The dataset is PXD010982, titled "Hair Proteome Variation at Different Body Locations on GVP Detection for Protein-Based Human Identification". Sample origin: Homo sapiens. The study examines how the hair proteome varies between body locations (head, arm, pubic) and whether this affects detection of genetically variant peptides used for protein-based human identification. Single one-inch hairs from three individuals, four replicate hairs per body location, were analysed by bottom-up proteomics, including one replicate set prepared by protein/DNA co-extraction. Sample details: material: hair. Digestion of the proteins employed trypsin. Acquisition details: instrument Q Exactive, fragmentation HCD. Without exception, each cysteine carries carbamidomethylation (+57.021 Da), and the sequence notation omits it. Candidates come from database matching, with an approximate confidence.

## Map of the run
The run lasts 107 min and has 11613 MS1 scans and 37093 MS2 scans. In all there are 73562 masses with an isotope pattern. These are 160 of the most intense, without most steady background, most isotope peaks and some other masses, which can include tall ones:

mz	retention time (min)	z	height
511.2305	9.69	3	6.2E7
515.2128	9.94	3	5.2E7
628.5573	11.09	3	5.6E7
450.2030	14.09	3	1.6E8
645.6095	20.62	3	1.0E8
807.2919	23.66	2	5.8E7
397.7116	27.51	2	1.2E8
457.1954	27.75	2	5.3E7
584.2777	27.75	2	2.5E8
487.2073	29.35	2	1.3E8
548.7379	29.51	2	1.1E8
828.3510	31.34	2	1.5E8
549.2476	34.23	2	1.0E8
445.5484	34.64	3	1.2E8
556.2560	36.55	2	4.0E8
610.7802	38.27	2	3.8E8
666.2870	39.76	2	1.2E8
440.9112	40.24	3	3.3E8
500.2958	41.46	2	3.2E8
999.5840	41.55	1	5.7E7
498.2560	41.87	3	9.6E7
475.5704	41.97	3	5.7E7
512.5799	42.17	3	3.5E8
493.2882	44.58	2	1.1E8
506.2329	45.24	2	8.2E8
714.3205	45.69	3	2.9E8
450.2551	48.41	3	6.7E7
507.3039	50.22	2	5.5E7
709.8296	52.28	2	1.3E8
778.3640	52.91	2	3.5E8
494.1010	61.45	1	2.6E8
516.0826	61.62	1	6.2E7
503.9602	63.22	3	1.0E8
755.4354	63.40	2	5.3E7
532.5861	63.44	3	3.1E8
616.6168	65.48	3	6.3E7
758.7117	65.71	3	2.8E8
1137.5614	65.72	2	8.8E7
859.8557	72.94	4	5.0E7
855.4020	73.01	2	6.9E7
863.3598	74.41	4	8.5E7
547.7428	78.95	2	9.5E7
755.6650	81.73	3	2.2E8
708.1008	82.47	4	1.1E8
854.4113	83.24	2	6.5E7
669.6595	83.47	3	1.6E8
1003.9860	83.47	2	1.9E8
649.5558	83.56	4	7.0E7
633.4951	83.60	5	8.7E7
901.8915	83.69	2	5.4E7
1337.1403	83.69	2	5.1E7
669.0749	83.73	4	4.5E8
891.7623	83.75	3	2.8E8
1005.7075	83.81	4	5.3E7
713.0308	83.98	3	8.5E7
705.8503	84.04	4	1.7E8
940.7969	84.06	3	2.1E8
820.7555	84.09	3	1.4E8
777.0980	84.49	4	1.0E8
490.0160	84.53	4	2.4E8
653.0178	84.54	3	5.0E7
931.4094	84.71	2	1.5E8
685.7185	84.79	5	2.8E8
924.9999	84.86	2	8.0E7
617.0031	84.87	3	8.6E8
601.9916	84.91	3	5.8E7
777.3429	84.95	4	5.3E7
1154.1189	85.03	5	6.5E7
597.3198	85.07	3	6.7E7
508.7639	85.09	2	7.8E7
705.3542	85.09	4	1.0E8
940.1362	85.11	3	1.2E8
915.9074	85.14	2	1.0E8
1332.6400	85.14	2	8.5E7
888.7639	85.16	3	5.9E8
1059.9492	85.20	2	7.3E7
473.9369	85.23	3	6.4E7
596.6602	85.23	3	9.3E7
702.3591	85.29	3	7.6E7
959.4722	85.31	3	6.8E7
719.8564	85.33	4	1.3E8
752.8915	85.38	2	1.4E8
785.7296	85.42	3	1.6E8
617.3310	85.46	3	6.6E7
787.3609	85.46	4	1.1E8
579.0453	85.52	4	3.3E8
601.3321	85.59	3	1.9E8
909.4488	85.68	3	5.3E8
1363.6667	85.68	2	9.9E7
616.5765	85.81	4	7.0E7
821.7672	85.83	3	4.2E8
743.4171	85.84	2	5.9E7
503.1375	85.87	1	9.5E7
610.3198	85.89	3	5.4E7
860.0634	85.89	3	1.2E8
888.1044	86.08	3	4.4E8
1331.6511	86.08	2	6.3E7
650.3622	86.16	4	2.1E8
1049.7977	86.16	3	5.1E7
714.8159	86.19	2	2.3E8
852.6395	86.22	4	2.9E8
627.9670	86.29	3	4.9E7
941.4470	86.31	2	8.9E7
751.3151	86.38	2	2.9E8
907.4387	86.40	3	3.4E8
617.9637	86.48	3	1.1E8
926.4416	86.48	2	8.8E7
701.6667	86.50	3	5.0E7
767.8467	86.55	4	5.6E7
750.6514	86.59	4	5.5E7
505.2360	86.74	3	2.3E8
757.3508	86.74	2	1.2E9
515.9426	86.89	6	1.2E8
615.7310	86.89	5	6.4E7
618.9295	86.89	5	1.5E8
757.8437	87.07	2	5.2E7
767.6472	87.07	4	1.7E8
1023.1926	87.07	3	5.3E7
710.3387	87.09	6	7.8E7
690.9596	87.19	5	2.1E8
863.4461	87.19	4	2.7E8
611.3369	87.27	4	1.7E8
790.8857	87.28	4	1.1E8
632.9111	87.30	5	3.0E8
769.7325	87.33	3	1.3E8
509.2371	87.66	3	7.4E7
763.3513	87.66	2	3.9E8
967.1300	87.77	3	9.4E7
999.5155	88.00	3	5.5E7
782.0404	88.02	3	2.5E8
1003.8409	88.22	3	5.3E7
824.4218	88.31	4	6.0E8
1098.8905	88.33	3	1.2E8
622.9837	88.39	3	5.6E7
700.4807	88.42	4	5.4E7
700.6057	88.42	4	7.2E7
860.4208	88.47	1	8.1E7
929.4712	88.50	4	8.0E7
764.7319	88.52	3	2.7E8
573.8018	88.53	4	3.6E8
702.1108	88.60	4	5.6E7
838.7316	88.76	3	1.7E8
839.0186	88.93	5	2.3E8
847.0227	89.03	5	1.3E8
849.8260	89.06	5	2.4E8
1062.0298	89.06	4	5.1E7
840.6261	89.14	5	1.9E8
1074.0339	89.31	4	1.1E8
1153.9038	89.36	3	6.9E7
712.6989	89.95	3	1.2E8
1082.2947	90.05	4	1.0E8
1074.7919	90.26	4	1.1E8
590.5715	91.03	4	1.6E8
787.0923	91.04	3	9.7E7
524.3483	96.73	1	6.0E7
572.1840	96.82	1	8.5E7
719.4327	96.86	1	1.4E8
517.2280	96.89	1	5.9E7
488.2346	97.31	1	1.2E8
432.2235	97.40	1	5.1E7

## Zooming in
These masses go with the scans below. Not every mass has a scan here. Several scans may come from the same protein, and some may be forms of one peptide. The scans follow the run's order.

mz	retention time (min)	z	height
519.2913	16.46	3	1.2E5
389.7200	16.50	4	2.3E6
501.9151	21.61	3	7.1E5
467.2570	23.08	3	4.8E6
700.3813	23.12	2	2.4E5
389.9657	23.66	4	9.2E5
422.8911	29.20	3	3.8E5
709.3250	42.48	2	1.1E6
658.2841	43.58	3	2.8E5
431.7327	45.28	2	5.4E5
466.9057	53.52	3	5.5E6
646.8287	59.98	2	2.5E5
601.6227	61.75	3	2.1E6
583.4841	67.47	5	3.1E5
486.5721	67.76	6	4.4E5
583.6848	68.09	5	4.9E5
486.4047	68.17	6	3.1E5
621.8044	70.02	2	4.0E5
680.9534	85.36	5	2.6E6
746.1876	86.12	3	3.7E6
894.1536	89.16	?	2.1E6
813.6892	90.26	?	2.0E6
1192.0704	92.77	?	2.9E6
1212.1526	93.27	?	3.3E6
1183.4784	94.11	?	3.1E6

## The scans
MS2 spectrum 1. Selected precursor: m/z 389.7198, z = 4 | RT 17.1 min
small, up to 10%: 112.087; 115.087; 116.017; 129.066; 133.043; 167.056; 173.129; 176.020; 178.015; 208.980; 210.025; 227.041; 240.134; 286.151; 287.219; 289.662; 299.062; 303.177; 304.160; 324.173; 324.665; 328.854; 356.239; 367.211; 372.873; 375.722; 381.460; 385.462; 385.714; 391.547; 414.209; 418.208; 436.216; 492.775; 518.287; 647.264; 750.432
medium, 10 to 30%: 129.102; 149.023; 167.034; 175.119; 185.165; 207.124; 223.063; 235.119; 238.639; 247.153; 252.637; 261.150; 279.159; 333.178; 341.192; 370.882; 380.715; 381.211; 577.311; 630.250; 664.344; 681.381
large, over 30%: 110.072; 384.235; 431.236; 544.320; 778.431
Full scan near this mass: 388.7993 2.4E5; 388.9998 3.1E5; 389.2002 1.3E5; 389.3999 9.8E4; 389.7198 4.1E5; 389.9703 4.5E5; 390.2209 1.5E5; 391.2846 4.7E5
Fragment ions:
m/z 175.119: y1+ +R
m/z 303.177: y2+ +Q
m/z 431.236: y3+ +Q
m/z 544.320: y4+ +L
m/z 681.381: y5+ +H
m/z 341.192: y5++
m/z 518.287: y9++
m/z 391.547: y10+++ +H
m/z 384.235: b3+ +RIN
m/z 261.150: b4++ +H
m/z 289.662: b5++ +G
m/z 333.178: b6++ +S
m/z 778.431: b7+ +L
m/z 286.151: y2-NH3+
m/z 414.209: y3-NH3+
m/z 367.211: b3-NH3+
m/z 252.637: b4-NH3++
m/z 324.173: b6-H2O++
m/z 324.665: b6-NH3++
m/z 380.715: b7-H2O++
m/z 356.239: a3+
m/z 750.432: a7+
m/z 385.462: p-NH3++++
m/z 207.124: int PH-CO
m/z 235.119: int PH
m/z 110.072: Imm-H
m/z 112.087: Imm-R-NH3
m/z 385.714: p-NH3++++ isotope
Best candidate: RINHGSLPHLQQR (firm, 99%)

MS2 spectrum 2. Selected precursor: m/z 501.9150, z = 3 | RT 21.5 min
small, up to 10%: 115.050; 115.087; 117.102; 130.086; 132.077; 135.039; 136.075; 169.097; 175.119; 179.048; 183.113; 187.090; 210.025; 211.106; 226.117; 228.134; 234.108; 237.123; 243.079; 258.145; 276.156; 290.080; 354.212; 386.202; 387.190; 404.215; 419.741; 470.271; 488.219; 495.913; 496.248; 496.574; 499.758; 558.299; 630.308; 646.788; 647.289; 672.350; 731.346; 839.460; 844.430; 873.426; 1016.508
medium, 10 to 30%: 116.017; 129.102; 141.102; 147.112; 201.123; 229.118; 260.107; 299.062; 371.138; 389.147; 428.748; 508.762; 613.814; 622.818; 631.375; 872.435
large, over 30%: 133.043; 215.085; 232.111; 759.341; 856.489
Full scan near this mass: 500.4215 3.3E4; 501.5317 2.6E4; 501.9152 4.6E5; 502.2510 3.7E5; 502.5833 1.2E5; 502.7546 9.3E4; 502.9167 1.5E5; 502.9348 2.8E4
Fragment ions:
m/z 147.112: y1+ +K
m/z 276.156: y2+ +E
m/z 404.215: y3+ +Q
m/z 631.375: y5+ +KV
m/z 856.489: y7+ +PQ
m/z 428.748: y7++
m/z 1016.508: y8+ +C
m/z 508.762: y8++
m/z 558.299: y9++ +V
m/z 622.818: y10++ +E
m/z 672.350: y11++ +V
m/z 260.107: b2+ +CV
m/z 389.147: b3+ +E
m/z 488.219: b4+ +V
m/z 129.102: y1-H2O+
m/z 130.086: y1-NH3+
m/z 258.145: y2-H2O+
m/z 386.202: y3-H2O+
m/z 387.190: y3-NH3+
m/z 839.460: y7-NH3+
m/z 419.741: y7-H2O++
m/z 499.758: y8-H2O++
m/z 613.814: y10-H2O++
m/z 371.138: b3-H2O+
m/z 133.043: a1+
m/z 232.111: a2+
m/z 495.913: p-H2O+++
m/z 496.248: p-NH3+++
m/z 201.123: int VE-CO
m/z 211.106: int VE-H2O
m/z 226.117: int PQ
m/z 228.134: int VQ
m/z 229.118: int VE
m/z 354.212: int PQK
Best candidate: CVEVCPQKVQEK (firm, 99%)

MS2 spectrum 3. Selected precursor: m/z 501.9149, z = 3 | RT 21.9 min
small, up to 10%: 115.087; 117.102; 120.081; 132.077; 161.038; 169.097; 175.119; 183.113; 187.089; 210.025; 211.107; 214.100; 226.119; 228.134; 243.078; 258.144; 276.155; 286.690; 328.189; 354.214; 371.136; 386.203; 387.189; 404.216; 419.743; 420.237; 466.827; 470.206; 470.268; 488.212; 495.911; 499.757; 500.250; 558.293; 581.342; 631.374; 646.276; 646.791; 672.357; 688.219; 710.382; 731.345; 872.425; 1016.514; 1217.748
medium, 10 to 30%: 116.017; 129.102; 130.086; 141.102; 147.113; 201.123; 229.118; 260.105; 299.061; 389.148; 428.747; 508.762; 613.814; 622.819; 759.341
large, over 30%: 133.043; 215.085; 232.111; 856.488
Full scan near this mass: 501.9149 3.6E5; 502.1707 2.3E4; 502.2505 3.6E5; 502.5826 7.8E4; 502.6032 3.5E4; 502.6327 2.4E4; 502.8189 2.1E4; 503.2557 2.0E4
The same precursor as scan 2 and at about the same time. The peaks in common include scan 2's y5+, y7+, y7++, y8+, y8++, y9++, y10++ and y11++.
Fragment ions:
m/z 147.113: y1+ +K
m/z 276.155: y2+ +E
m/z 404.216: y3+ +Q
m/z 631.374: y5+ +KV
m/z 856.488: y7+ +PQ
m/z 428.747: y7++
m/z 1016.514: y8+ +C
m/z 508.762: y8++
m/z 558.293: y9++ +V
m/z 622.819: y10++ +E
m/z 672.357: y11++ +V
m/z 260.105: b2+ +CV
m/z 389.148: b3+ +E
m/z 488.212: b4+ +V
m/z 129.102: y1-H2O+
m/z 130.086: y1-NH3+
m/z 258.144: y2-H2O+
m/z 386.203: y3-H2O+
m/z 387.189: y3-NH3+
m/z 419.743: y7-H2O++
m/z 420.237: y7-NH3++
m/z 499.757: y8-H2O++
m/z 500.250: y8-NH3++
m/z 613.814: y10-H2O++
m/z 371.136: b3-H2O+
m/z 470.206: b4-H2O+
m/z 133.043: a1+
m/z 232.111: a2+
m/z 495.911: p-H2O+++
m/z 201.123: int VE-CO
m/z 211.107: int VE-H2O
m/z 226.119: int PQ
m/z 228.134: int VQ
m/z 229.118: int VE
m/z 354.214: int PQK
m/z 581.342: int PQKVQ
m/z 710.382: int PQKVQE
Best candidate: CVEVCPQKVQEK (firm, 99%)

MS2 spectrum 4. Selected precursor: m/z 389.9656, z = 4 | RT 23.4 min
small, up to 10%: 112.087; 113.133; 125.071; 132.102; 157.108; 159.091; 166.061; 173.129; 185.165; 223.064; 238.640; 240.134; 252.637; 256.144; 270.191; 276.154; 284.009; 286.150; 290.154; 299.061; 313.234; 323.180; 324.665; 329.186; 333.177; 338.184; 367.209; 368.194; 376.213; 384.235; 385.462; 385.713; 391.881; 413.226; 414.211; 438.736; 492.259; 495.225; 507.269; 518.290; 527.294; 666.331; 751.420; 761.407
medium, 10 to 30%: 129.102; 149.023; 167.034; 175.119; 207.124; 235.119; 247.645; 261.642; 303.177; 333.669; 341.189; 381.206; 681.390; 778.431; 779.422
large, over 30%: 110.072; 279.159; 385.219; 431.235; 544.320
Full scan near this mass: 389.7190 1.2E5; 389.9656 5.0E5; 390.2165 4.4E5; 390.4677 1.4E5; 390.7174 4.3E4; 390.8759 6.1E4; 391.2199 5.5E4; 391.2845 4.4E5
Relative to scan 1, the neutral mass is about 0.98 Da heavier. Shared peaks include scan 1's y1+, y2+, y3+, y4+, y5++ and y9++. Moved by the same mass, divided by the ion's charge: scan 1's b3+ to 385.219, b4++ to 261.642, b5++ to 290.154, b6++ to 333.669, b7+ to 779.422.
Fragment ions:
m/z 175.119: y1+ +R
m/z 303.177: y2+ +Q
m/z 431.235: y3+ +Q
m/z 544.320: y4+ +L
m/z 341.189: y5++ +H
m/z 778.431: y6+ +P
m/z 518.290: y9++ +GSL
m/z 270.191: b2+ +RI
m/z 385.219: b3+ +N(deam)
m/z 261.642: b4++ +H
m/z 290.154: b5++ +G
m/z 666.331: b6+ +S
m/z 333.669: b6++
m/z 779.422: b7+ +L
m/z 438.736: b8++ +P
m/z 507.269: b9++ +H
m/z 376.213: b10+++ +L
m/z 157.108: y1-H2O+
m/z 286.150: y2-NH3+
m/z 413.226: y3-H2O+
m/z 414.211: y3-NH3+
m/z 527.294: y4-NH3+
m/z 367.209: b3-H2O+
m/z 368.194: b3-NH3+
m/z 252.637: b4-H2O++
m/z 324.665: b6-H2O++
m/z 761.407: b7-H2O+
m/z 381.206: b7-H2O++
m/z 751.420: a7+
m/z 385.462: p-H2O++++
m/z 385.713: p-NH3++++
m/z 207.124: int PH-CO
m/z 235.119: int PH
m/z 110.072: Imm-H
m/z 112.087: Imm-R-NH3
Best candidate: RIN(deam)HGSLPHLQQR (good, 95%)

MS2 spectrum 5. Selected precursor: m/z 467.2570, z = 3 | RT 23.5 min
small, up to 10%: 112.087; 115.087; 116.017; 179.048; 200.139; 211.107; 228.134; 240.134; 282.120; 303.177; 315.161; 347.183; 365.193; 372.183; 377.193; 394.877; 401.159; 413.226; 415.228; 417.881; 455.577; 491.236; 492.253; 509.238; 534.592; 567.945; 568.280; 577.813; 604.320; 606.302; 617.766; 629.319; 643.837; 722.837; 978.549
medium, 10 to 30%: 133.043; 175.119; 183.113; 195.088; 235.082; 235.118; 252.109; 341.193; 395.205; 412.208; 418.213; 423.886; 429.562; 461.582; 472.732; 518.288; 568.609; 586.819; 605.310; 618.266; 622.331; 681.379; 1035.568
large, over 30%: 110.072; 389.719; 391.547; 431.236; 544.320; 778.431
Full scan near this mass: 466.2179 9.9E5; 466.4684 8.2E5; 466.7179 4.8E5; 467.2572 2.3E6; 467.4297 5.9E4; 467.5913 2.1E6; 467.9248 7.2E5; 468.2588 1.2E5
Against scan 1, this peptide measures about 156.10 Da lighter. Shared peaks include scan 1's y1+, y2+, y3+, y4+, y5+, y5++, y9++ and y10+++. Moved by the same mass: scan 1's b3+ to 228.134 (b2+ here), b7+ to 622.331 (b6+ here).
Fragment ions:
m/z 175.119: y1+ +R
m/z 303.177: y2+ +Q
m/z 431.236: y3+ +Q
m/z 544.320: y4+ +L
m/z 681.379: y5+ +H
m/z 341.193: y5++
m/z 778.431: y6+ +P
m/z 389.719: y6++
m/z 978.549: y8+ +SL
m/z 1035.568: y9+ +G
m/z 518.288: y9++
m/z 586.819: y10++ +H
m/z 391.547: y10+++
m/z 643.837: y11++ +N
m/z 429.562: y11+++
m/z 228.134: b2+ +IN
m/z 365.193: b3+ +H
m/z 622.331: b6+ +GSL
m/z 413.226: y3-H2O+
m/z 577.813: y10-H2O++
m/z 211.107: b2-NH3+
m/z 347.183: b3-H2O+
m/z 491.236: b5-H2O+
m/z 604.320: b6-H2O+
m/z 605.310: b6-NH3+
m/z 200.139: a2+
m/z 461.582: p-NH3+++
m/z 195.088: int HG
m/z 235.118: int PH
m/z 252.109: int NH
m/z 282.120: int HGS
m/z 395.205: int HGSL
m/z 110.072: Imm-H
m/z 112.087: Imm-R-NH3
Best candidate: INHGSLPHLQQR (firm, 99%)

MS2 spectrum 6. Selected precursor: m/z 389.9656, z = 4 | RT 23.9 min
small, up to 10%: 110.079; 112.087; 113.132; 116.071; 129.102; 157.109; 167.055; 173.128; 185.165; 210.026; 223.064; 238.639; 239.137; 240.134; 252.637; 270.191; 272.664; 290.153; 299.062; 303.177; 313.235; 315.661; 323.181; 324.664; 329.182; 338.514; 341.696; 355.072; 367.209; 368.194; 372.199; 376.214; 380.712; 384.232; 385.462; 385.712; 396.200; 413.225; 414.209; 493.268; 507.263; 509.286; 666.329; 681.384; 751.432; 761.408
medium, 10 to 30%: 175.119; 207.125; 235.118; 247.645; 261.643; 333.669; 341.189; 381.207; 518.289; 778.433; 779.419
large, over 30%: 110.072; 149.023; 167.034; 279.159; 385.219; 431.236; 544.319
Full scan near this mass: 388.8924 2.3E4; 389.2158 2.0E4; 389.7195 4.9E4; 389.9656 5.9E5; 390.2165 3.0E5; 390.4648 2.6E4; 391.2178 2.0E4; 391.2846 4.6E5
Same precursor as scan 4 and at about the same time. Recurring here: scan 4's b10+++, y1+, y2+, y3+, y4+, y5++, y6+ and y9++.
Fragment ions:
m/z 175.119: y1+ +R
m/z 303.177: y2+ +Q
m/z 431.236: y3+ +Q
m/z 544.319: y4+ +L
m/z 272.664: y4++
m/z 681.384: y5+ +H
m/z 341.189: y5++
m/z 778.433: y6+ +P
m/z 518.289: y9++ +GSL
m/z 270.191: b2+ +RI
m/z 385.219: b3+ +N(deam)
m/z 261.643: b4++ +H
m/z 290.153: b5++ +G
m/z 666.329: b6+ +S
m/z 333.669: b6++
m/z 779.419: b7+ +L
m/z 507.263: b9++ +PH
m/z 338.514: b9+++
m/z 376.214: b10+++ +L
m/z 157.109: y1-H2O+
m/z 413.225: y3-H2O+
m/z 414.209: y3-NH3+
m/z 509.286: y9-H2O++
m/z 367.209: b3-H2O+
m/z 368.194: b3-NH3+
m/z 252.637: b4-H2O++
m/z 324.664: b6-H2O++
m/z 761.408: b7-H2O+
m/z 381.207: b7-H2O++
m/z 385.462: p-H2O++++
m/z 385.712: p-NH3++++
m/z 207.125: int PH-CO
m/z 235.118: int PH
m/z 110.072: Imm-H
m/z 112.087: Imm-R-NH3
Best candidate: RIN(deam)HGSLPHLQQR (firm, 98%)

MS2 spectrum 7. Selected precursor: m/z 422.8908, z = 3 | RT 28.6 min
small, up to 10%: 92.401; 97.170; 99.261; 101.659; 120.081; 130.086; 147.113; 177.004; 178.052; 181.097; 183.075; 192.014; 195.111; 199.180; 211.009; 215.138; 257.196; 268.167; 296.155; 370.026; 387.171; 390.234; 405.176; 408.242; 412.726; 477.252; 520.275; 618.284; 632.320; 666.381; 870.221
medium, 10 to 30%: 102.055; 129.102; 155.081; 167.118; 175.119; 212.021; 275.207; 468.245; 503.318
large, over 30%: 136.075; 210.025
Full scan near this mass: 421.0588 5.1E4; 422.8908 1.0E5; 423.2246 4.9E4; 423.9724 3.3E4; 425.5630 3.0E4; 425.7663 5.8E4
Fragment ions:
m/z 147.113: y1+ +K
m/z 275.207: y2+ +K
m/z 390.234: y3+ +D
m/z 503.318: y4+ +I
m/z 666.381: y5+ +Y
m/z 412.726: y7++ +GT
m/z 477.252: y8++ +E
m/z 129.102: y1-H2O+
m/z 130.086: y1-NH3+
m/z 257.196: y2-H2O+
m/z 468.245: y8-H2O++
m/z 183.075: b2-H2O+
m/z 296.155: b3-H2O+
m/z 102.055: a1+
m/z 520.275: int YIDK
m/z 136.075: Imm-Y
Best candidate: EAIEGTYIDKK (firm, 99%)

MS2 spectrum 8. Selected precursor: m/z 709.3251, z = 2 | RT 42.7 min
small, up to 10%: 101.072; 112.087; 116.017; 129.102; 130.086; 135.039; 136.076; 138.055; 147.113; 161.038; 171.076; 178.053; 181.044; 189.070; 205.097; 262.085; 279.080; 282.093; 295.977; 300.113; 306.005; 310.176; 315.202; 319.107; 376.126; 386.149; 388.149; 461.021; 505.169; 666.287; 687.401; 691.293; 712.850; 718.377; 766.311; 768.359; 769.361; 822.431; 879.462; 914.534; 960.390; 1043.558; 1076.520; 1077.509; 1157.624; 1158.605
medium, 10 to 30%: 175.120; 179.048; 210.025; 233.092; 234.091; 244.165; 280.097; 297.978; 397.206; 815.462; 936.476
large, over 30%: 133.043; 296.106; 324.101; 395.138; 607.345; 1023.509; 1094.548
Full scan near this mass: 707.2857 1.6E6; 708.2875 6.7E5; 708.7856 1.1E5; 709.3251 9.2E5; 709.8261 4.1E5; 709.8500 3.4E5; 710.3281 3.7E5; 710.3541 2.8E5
Fragment ions:
m/z 147.113: y1+ +K
m/z 310.176: y2+ +Y
m/z 397.206: y3+ +S
m/z 607.345: y5+ +PL
m/z 822.431: y7+ +SQ
m/z 879.462: y8+ +G
m/z 936.476: y9+ +G
m/z 1023.509: y10+ +S
m/z 1094.548: y11+ +A
m/z 324.101: b2+ +CY
m/z 395.138: b3+ +A
m/z 129.102: y1-H2O+
m/z 130.086: y1-NH3+
m/z 718.377: y6-NH3+
m/z 133.043: a1+
m/z 296.106: a2+
m/z 101.072: Imm-Q
m/z 136.076: Imm-Y
Best candidate: CYASGGSQPLSYK (firm, 99%)
Probably co-isolated: CTGGEVGATSALAPK [z=2] - y2+ 244.165, b2+ 262.085, y3+ 315.202, b3+ 319.107, b4+ 376.126, b5+ 505.169, y7+ 687.401, y9+ 815.462, y10+ 914.534

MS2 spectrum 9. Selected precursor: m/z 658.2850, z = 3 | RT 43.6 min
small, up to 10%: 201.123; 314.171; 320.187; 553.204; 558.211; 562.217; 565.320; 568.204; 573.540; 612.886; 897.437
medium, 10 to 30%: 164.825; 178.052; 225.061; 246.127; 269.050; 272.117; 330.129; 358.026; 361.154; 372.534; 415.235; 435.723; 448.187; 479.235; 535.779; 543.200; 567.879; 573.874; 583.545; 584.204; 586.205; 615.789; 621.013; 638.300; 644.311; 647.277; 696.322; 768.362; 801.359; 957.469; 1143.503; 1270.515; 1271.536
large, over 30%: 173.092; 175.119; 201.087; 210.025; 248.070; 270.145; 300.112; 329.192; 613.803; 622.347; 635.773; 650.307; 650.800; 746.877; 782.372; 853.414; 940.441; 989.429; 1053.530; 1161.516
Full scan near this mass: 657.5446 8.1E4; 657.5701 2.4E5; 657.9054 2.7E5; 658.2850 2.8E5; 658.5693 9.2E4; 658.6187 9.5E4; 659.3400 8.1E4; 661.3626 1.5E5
Fragment ions:
m/z 647.277: y5+
m/z 1270.515: y10+
m/z 635.773: y10++
m/z 201.087: b2+ +AE
m/z 330.129: b3+ +E
m/z 448.187: y7-NH3++
m/z 173.092: a2+
Best candidate: AEEVCLPTCQHPCQDK picked at isotope +1 (tentative, 40%)

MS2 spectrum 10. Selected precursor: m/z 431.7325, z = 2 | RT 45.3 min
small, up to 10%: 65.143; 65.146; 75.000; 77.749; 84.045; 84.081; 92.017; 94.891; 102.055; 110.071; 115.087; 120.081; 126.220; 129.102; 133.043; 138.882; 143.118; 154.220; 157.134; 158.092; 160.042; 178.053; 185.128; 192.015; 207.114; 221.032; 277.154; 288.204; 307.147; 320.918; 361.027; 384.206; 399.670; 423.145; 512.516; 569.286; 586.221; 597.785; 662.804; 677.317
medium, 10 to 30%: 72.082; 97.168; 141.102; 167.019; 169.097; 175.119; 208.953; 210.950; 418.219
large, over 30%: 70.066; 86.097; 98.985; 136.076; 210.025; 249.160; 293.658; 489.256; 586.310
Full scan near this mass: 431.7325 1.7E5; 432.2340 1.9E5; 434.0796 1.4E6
Fragment ions:
m/z 175.119: y1+ +R
m/z 418.219: y3+ +GW
m/z 489.256: y4+ +A
m/z 586.310: y5+ +P
m/z 293.658: y5++
m/z 277.154: b2+ +IY
m/z 158.092: y1-NH3+
m/z 569.286: y5-NH3+
m/z 249.160: a2+
m/z 141.102: int PA-CO
m/z 169.097: int PA
m/z 70.066: Imm-P
m/z 86.097: Imm-L/I
m/z 136.076: Imm-Y
Best candidate: IYPAGWR (speculative, 35%)

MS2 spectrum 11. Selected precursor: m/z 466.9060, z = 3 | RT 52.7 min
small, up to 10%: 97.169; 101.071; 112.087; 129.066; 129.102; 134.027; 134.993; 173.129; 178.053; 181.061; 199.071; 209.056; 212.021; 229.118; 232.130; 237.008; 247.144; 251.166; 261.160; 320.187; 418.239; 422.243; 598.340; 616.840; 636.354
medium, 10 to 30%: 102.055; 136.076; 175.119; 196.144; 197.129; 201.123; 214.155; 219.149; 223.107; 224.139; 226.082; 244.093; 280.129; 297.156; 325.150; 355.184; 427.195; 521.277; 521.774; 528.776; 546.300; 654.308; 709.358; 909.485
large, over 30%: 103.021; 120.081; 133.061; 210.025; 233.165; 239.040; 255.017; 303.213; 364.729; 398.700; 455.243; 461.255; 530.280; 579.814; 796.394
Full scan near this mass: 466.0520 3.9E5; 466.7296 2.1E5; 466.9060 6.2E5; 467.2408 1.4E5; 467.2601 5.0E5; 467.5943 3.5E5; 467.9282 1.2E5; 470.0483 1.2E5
Fragment ions:
m/z 175.119: y1+ +R
m/z 303.213: y2+ +K
m/z 418.239: y3+ +D
m/z 546.300: y4+ +Q
m/z 709.358: y5+ +Y
m/z 355.184: y5++
m/z 796.394: y6+ +S
m/z 398.700: y6++
m/z 909.485: y7+ +L
m/z 455.243: y7++
m/z 528.776: y8++ +F
m/z 244.093: b2+ +EN
m/z 226.082: b2-H2O+
m/z 325.150: b3-H2O+
m/z 102.055: a1+
m/z 101.071: Imm-Q
m/z 112.087: Imm-R-NH3
m/z 120.081: Imm-F
m/z 136.076: Imm-Y
Best candidate: ENVFLSYQDKR (firm, 99%)

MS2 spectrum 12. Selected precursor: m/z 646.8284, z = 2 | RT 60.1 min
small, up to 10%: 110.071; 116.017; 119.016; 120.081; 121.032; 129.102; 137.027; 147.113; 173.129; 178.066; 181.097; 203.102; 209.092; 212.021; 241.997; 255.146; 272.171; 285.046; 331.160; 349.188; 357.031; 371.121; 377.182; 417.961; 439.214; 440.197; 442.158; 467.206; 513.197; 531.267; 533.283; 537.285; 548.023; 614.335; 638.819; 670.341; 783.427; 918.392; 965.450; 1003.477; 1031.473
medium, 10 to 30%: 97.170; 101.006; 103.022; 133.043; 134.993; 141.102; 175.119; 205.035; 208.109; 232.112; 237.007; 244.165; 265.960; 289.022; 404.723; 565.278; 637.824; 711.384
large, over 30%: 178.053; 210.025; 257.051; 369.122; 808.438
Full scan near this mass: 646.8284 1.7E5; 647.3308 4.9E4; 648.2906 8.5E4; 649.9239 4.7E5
Fragment ions:
m/z 147.113: y1+ +K
m/z 244.165: y2+ +P
m/z 614.335: y5+ +PCL
m/z 711.384: y6+ +P
m/z 808.438: y7+ +P
m/z 404.723: y7++
m/z 129.102: y1-H2O+
m/z 208.109: b2-H2O+
m/z 209.092: b2-NH3+
m/z 369.122: b3-NH3+
m/z 467.206: b4-H2O+
m/z 918.392: b8-H2O+
m/z 1031.473: b9-H2O+
m/z 637.824: p-H2O++
m/z 565.278: int PPPCL
m/z 133.043: Imm-C(cam)
Best candidate: QPCVPPPCLPK (firm, 99%)

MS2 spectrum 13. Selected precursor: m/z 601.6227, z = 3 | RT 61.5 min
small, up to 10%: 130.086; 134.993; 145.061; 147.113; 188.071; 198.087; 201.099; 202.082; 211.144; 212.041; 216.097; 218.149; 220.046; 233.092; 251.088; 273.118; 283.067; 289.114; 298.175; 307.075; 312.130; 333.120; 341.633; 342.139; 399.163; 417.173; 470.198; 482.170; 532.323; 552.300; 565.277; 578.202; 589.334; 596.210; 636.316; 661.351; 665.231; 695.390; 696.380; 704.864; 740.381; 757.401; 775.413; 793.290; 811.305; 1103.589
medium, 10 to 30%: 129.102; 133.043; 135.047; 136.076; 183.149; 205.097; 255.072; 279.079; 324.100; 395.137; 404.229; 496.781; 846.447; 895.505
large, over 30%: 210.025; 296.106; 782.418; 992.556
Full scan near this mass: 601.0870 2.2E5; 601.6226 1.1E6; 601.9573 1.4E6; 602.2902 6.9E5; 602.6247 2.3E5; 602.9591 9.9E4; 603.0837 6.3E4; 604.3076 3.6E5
Relative to scan 8, the neutral mass is about 385.21 Da heavier. Recurring here: scan 8's b2+, b3+ and y1+. Moved by the same mass: that scan's y2+ to 695.390 (y5+ here), y3+ to 782.418 (y6+ here), y5+ to 992.556 (y8+ here).
Fragment ions:
m/z 147.113: y1+ +K
m/z 218.149: y2+ +A
m/z 404.229: y3+ +W
m/z 532.323: y4+ +K
m/z 695.390: y5+ +Y
m/z 782.418: y6+ +S
m/z 895.505: y7+ +L
m/z 992.556: y8+ +P
m/z 496.781: y8++
m/z 661.351: y12++
m/z 704.864: y13++ +S
m/z 740.381: y14++ +A
m/z 324.100: b2+ +CY
m/z 395.137: b3+ +A
m/z 482.170: b4+ +S
m/z 596.210: b6+ +GG
m/z 811.305: b8+ +SQ
m/z 129.102: y1-H2O+
m/z 130.086: y1-NH3+
m/z 1103.589: y9-NH3+
m/z 552.300: y9-NH3++
m/z 578.202: b6-H2O+
m/z 665.231: b7-H2O+
m/z 793.290: b8-H2O+
m/z 133.043: a1+
m/z 296.106: a2+
m/z 145.061: int SG
m/z 183.149: int PL-CO
m/z 198.087: int SQ-H2O
m/z 202.082: int SGG
m/z 211.144: int PL
m/z 216.097: int SQ
m/z 273.118: int GSQ
m/z 289.114: int SGGS
m/z 298.175: int PLS
m/z 565.277: int SYKW
m/z 589.334: int PLSYK
m/z 775.413: int PLSYKW
m/z 136.076: Imm-Y
Best candidate: CYASGGSQPLSYKWAK (firm, 99%)

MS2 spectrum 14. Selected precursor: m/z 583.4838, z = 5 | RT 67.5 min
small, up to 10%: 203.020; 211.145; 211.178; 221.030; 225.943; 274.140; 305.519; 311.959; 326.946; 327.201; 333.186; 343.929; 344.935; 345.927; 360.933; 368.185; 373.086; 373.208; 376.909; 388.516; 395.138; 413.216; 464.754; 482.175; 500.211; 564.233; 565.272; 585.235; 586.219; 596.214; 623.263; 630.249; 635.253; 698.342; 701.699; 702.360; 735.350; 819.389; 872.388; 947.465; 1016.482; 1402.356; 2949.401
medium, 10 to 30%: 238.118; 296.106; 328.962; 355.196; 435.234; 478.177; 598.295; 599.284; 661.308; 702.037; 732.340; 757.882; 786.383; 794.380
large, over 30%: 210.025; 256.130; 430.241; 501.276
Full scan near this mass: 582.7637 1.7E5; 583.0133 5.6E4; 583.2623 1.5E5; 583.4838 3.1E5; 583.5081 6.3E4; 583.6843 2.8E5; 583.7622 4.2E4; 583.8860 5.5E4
Relative to scan 13, this peptide measures about 1110.54 Da heavier. The peaks in common include scan 13's b3+, b4+ and b6+.
Fragment ions:
m/z 435.234: y3+ +PYR
m/z 598.295: y4+ +Y
m/z 735.350: y5+ +H
m/z 368.185: y5++
m/z 1016.482: y8+ +SGH
m/z 565.272: y9++ +I
m/z 757.882: y12++ +WAK
m/z 701.699: y17+++
m/z 395.138: b3+ +CYA
m/z 482.175: b4+ +S
m/z 596.214: b6+ +GG
m/z 296.106: a2+
m/z 702.037: y17+++ isotope
Best candidate: CYASGGSQPLSYKWAKISGHHYPYR (good, 90%)

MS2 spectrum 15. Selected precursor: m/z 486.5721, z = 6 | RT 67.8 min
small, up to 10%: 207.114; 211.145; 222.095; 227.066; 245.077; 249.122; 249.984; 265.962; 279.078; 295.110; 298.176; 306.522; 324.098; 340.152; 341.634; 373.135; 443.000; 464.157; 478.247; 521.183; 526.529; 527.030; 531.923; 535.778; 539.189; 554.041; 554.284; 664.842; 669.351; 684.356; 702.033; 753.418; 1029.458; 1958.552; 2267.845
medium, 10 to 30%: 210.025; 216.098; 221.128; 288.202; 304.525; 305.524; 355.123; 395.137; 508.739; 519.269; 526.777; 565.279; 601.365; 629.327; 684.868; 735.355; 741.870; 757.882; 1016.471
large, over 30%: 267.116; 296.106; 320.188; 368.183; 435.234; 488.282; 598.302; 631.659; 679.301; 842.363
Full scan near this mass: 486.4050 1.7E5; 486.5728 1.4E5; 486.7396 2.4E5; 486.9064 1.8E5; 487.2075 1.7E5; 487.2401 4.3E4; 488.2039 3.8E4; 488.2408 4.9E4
Fragment ions:
m/z 435.234: y3+ +PYR
m/z 598.302: y4+ +Y
m/z 735.355: y5+ +H
m/z 368.183: y5++
m/z 1016.471: y8+ +SGH
m/z 508.739: y8++
m/z 565.279: y9++ +I
m/z 629.327: y10++ +K
m/z 664.842: y11++ +A
m/z 757.882: y12++ +W
m/z 631.659: y15+++ +SYK
m/z 669.351: y16+++ +L
m/z 324.098: b2+ +CY
m/z 395.137: b3+ +A
m/z 539.189: b5+ +SG
m/z 464.157: b4-H2O+
m/z 521.183: b5-H2O+
m/z 296.106: a2+
m/z 216.098: int ASG
m/z 298.176: int PLS
m/z 478.247: int YKW
Best candidate: CYASGGSQPLSYKWAKISGHHYPYR picked at isotope +1 (firm, 99%)

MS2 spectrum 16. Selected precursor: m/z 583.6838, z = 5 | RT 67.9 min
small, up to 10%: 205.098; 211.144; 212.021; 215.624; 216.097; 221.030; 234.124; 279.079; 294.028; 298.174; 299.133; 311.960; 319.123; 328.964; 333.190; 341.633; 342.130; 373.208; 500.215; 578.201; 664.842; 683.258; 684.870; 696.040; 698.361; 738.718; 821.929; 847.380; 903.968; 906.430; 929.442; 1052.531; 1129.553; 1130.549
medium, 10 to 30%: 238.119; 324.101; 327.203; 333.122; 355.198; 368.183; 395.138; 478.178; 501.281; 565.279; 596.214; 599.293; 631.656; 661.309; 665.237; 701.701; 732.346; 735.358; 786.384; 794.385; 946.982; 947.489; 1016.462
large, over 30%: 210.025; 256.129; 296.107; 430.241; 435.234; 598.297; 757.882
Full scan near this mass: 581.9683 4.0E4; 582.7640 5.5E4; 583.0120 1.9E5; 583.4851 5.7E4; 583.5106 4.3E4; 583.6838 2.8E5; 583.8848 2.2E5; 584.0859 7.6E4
Fragment ions:
m/z 435.234: y3+ +PYR
m/z 598.297: y4+ +Y
m/z 735.358: y5+ +H
m/z 368.183: y5++
m/z 929.442: y7+ +GH
m/z 1016.462: y8+ +S
m/z 1129.553: y9+ +I
m/z 565.279: y9++
m/z 664.842: y11++ +AK
m/z 757.882: y12++ +W
m/z 821.929: y13++ +K
m/z 946.982: y15++ +SY
m/z 631.656: y15+++
m/z 701.701: y17+++ +PL
m/z 324.101: b2+ +CY
m/z 395.138: b3+ +A
m/z 596.214: b6+ +SGG
m/z 578.201: b6-H2O+
m/z 665.237: b7-H2O+
m/z 296.107: a2+
m/z 216.097: int ASG
m/z 298.174: int PLS
m/z 947.489: y15++ isotope
m/z 1130.549: y9+ isotope
Best candidate: CYASGGSQPLSYKWAKISGHHYPYR picked at isotope +1 (firm, 98%)

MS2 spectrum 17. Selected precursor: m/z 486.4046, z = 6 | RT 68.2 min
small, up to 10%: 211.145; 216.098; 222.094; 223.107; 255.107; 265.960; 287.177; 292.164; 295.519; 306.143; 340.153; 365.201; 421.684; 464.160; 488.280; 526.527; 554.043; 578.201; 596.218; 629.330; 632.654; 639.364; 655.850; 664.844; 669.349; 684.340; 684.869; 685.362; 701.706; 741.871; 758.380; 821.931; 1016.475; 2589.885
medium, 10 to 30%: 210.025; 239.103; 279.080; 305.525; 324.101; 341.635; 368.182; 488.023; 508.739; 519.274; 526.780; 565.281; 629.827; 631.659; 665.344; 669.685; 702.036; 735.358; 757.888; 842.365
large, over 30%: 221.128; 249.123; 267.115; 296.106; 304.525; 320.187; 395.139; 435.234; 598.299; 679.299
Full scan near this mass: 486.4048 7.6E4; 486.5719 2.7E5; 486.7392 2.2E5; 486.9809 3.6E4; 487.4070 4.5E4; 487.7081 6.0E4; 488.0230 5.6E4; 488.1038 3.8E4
The same neutral mass as scan 14, in a different charge state. Shared peaks include scan 14's y3+, y4+, y5+, y5++, y8+, y9++, y12++ and y17+++.
Fragment ions:
m/z 435.234: y3+ +PYR
m/z 598.299: y4+ +Y
m/z 735.358: y5+ +H
m/z 368.182: y5++
m/z 1016.475: y8+ +SGH
m/z 508.739: y8++
m/z 565.281: y9++ +I
m/z 629.330: y10++ +K
m/z 664.844: y11++ +A
m/z 757.888: y12++ +W
m/z 821.931: y13++ +K
m/z 631.659: y15+++ +SY
m/z 669.349: y16+++ +L
m/z 701.706: y17+++ +P
m/z 324.101: b2+ +CY
m/z 395.139: b3+ +A
m/z 596.218: b6+ +SGG
m/z 655.850: y11-H2O++
m/z 464.160: b4-H2O+
m/z 578.201: b6-H2O+
m/z 296.106: a2+
m/z 216.098: int ASG
Best candidate: CYASGGSQPLSYKWAKISGHHYPYR (firm, 99%)

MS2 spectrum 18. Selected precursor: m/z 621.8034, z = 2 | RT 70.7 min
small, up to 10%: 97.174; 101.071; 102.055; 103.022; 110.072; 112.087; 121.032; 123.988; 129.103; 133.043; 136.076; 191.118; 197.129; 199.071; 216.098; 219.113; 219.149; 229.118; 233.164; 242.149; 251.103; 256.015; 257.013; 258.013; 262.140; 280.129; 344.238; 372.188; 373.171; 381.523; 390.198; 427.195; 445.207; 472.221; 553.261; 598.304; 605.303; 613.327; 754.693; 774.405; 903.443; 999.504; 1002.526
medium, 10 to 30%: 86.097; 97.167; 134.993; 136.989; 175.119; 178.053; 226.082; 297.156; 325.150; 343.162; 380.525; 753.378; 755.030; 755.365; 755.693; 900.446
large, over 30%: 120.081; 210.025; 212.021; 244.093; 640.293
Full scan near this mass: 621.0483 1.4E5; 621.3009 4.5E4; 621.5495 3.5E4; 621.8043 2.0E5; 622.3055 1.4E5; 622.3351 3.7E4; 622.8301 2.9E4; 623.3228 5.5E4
Compared with scan 11, this peptide measures about 156.10 Da lighter. Recurring here: that scan's b2+. Shifted by that mass: that scan's y3+ to 262.140 (y2+ here), y4+ to 390.198 (y3+ here), y5+ to 553.261 (y4+ here), y6+ to 640.293 (y5+ here), y7+ to 753.378 (y6+ here).
Fragment ions:
m/z 262.140: y2+ +DK
m/z 390.198: y3+ +Q
m/z 553.261: y4+ +Y
m/z 640.293: y5+ +S
m/z 753.378: y6+ +L
m/z 900.446: y7+ +F
m/z 999.504: y8+ +V
m/z 244.093: b2+ +EN
m/z 343.162: b3+ +V
m/z 129.103: y1-H2O+
m/z 372.188: y3-H2O+
m/z 373.171: y3-NH3+
m/z 226.082: b2-H2O+
m/z 325.150: b3-H2O+
m/z 472.221: b4-H2O+
m/z 102.055: a1+
m/z 216.098: a2+
m/z 251.103: int SY
m/z 86.097: Imm-L/I
m/z 101.071: Imm-Q
m/z 120.081: Imm-F
m/z 136.076: Imm-Y
Best candidate: ENVFLSYQDK (firm, 99%)

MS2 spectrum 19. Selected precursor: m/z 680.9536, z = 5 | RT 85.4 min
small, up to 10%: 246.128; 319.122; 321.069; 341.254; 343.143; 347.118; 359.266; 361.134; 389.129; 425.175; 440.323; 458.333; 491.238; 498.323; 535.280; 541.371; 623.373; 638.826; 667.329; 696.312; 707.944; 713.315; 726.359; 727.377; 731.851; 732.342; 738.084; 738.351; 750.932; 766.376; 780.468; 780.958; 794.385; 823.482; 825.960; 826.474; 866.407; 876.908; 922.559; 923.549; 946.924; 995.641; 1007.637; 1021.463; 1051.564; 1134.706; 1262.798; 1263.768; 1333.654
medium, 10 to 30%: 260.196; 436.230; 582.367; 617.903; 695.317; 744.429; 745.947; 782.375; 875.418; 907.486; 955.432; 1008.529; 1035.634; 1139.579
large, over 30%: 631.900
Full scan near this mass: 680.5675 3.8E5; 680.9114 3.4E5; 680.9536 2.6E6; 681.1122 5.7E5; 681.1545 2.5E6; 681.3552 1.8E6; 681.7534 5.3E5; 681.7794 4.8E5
Fragment ions:
m/z 260.196: y2+ +LK
m/z 359.266: y3+ +V
m/z 458.333: y4+ +V
m/z 744.429: y7+ +GND
m/z 907.486: y8+ +Y
m/z 1008.529: y9+ +T
m/z 1139.579: y10+ +M
m/z 638.826: y11++ +H
m/z 1333.654: y12+ +G
m/z 667.329: y12++
m/z 731.851: y13++ +E
m/z 782.375: y14++ +T
m/z 875.418: y15++ +W
m/z 955.432: y16++ +C
m/z 713.315: y18+++ +PM
m/z 341.254: b3+ +KVI
m/z 440.323: b4+ +V
m/z 541.371: b5+ +T
m/z 995.641: b9+
m/z 498.323: b9++
m/z 582.367: b11++ +PA
m/z 1262.798: b12+ +V
m/z 631.900: b12++
m/z 745.947: b14++ +PM
m/z 825.960: b15++ +C
m/z 866.407: y15-H2O++
m/z 946.924: y16-NH3++
m/z 319.122: int CW-CO
m/z 347.118: int CW
m/z 389.129: int PMC
m/z 425.175: int TEGH
Best candidate: KVIVTVQARPAVPMCWTEGHMTYGNDVVLK picked at isotope +1 (firm, 99%)

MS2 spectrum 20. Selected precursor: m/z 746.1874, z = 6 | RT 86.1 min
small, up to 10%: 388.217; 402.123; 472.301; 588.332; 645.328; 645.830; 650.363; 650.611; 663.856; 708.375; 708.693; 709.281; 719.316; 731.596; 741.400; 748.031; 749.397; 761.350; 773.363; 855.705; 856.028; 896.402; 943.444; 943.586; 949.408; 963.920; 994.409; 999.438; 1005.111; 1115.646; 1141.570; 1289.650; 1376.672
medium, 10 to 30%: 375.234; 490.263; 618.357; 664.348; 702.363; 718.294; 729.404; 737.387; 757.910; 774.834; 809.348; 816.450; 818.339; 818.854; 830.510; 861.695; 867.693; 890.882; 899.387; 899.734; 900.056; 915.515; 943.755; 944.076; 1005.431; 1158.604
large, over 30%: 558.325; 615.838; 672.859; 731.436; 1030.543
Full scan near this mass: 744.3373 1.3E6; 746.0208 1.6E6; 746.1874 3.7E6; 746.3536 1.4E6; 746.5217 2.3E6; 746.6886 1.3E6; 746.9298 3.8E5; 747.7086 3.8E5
Fragment ions:
m/z 375.234: y3+ +ISR
m/z 490.263: y4+ +D
m/z 618.357: y5+ +K
m/z 731.436: y6+ +L
m/z 830.510: y7+ +V
m/z 943.586: y8+ +L
m/z 472.301: y8++
m/z 1115.646: y10+ +GD
m/z 558.325: y10++
m/z 615.838: y11++ +N(deam)
m/z 672.859: y12++ +N
m/z 729.404: y13++ +L
m/z 757.910: y14++ +G
m/z 718.294: b13++
m/z 774.834: b14++ +L
m/z 963.920: b17++ +SYQ
m/z 867.693: b23+++
m/z 1005.111: b27+++
m/z 663.856: y12-H2O++
m/z 664.348: y12-NH3++
m/z 749.397: y14-NH3++
m/z 709.281: b13-H2O++
m/z 809.348: b15-H2O++
m/z 890.882: b16-H2O++
m/z 402.123: int NN(deam)GD
Best candidate: AGSYTSQHSYHSELSYQESFHSSINQGLNN(deam)GDLVLKDISR picked at isotope +2 (good, 90%)

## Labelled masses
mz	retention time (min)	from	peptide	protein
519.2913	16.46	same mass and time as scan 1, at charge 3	RINHGSLPHLQQR	VSIG8
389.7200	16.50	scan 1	RINHGSLPHLQQR	VSIG8
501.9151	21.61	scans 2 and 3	CVEVCPQKVQEK	PRR9
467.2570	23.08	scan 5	INHGSLPHLQQR	VSIG8
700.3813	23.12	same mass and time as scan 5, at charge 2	INHGSLPHLQQR	VSIG8
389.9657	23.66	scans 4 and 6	RIN(deam)HGSLPHLQQR	VSIG8
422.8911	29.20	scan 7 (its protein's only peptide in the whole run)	EAIEGTYIDKK	RPS11 (rests on one peptide)
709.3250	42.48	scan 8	CYASGGSQPLSYK	VSIG8
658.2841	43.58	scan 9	AEEVCLPTCQHPCQDK picked at isotope +1 (only a guess)	PRR9, if the peptide is right
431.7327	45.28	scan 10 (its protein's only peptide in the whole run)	IYPAGWR (only a guess)	PLCD1, if the peptide is right (rests on one peptide)
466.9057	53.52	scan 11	ENVFLSYQDKR	VSIG8
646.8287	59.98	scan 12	QPCVPPPCLPK	PRR9
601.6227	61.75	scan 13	CYASGGSQPLSYKWAK	VSIG8
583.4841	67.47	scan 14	CYASGGSQPLSYKWAKISGHHYPYR	VSIG8
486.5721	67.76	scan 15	CYASGGSQPLSYKWAKISGHHYPYR picked at isotope +1	VSIG8
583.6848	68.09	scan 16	CYASGGSQPLSYKWAKISGHHYPYR picked at isotope +1	VSIG8
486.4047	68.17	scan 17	CYASGGSQPLSYKWAKISGHHYPYR	VSIG8
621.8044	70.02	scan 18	ENVFLSYQDK	VSIG8
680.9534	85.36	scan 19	KVIVTVQARPAVPMCWTEGHMTYGNDVVLK picked at isotope +1	VSIG8
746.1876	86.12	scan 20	AGSYTSQHSYHSELSYQESFHSSINQGLNN(deam)GDLVLKDISR picked at isotope +2	VSIG8
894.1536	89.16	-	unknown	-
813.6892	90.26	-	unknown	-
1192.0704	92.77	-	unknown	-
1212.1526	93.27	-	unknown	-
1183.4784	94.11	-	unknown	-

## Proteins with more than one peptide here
- Scans 1, 4, 5, 6, 8, 11, 13, 14, 15, 16, 17, 18, 19 and 20: 9 peptides of V-set and immunoglobulin domain-containing protein 8 (VSIG8, P0DPA2). These scans cover residues 74-96 and 137-231 of its 414 residues.
- Scans 2, 3 and 12: 2 peptides of Proline-rich protein 9 (PRR9, Q5T870). These scans cover residues 10-20 and 97-108 of its 116 residues. Scan 9 may belong here too.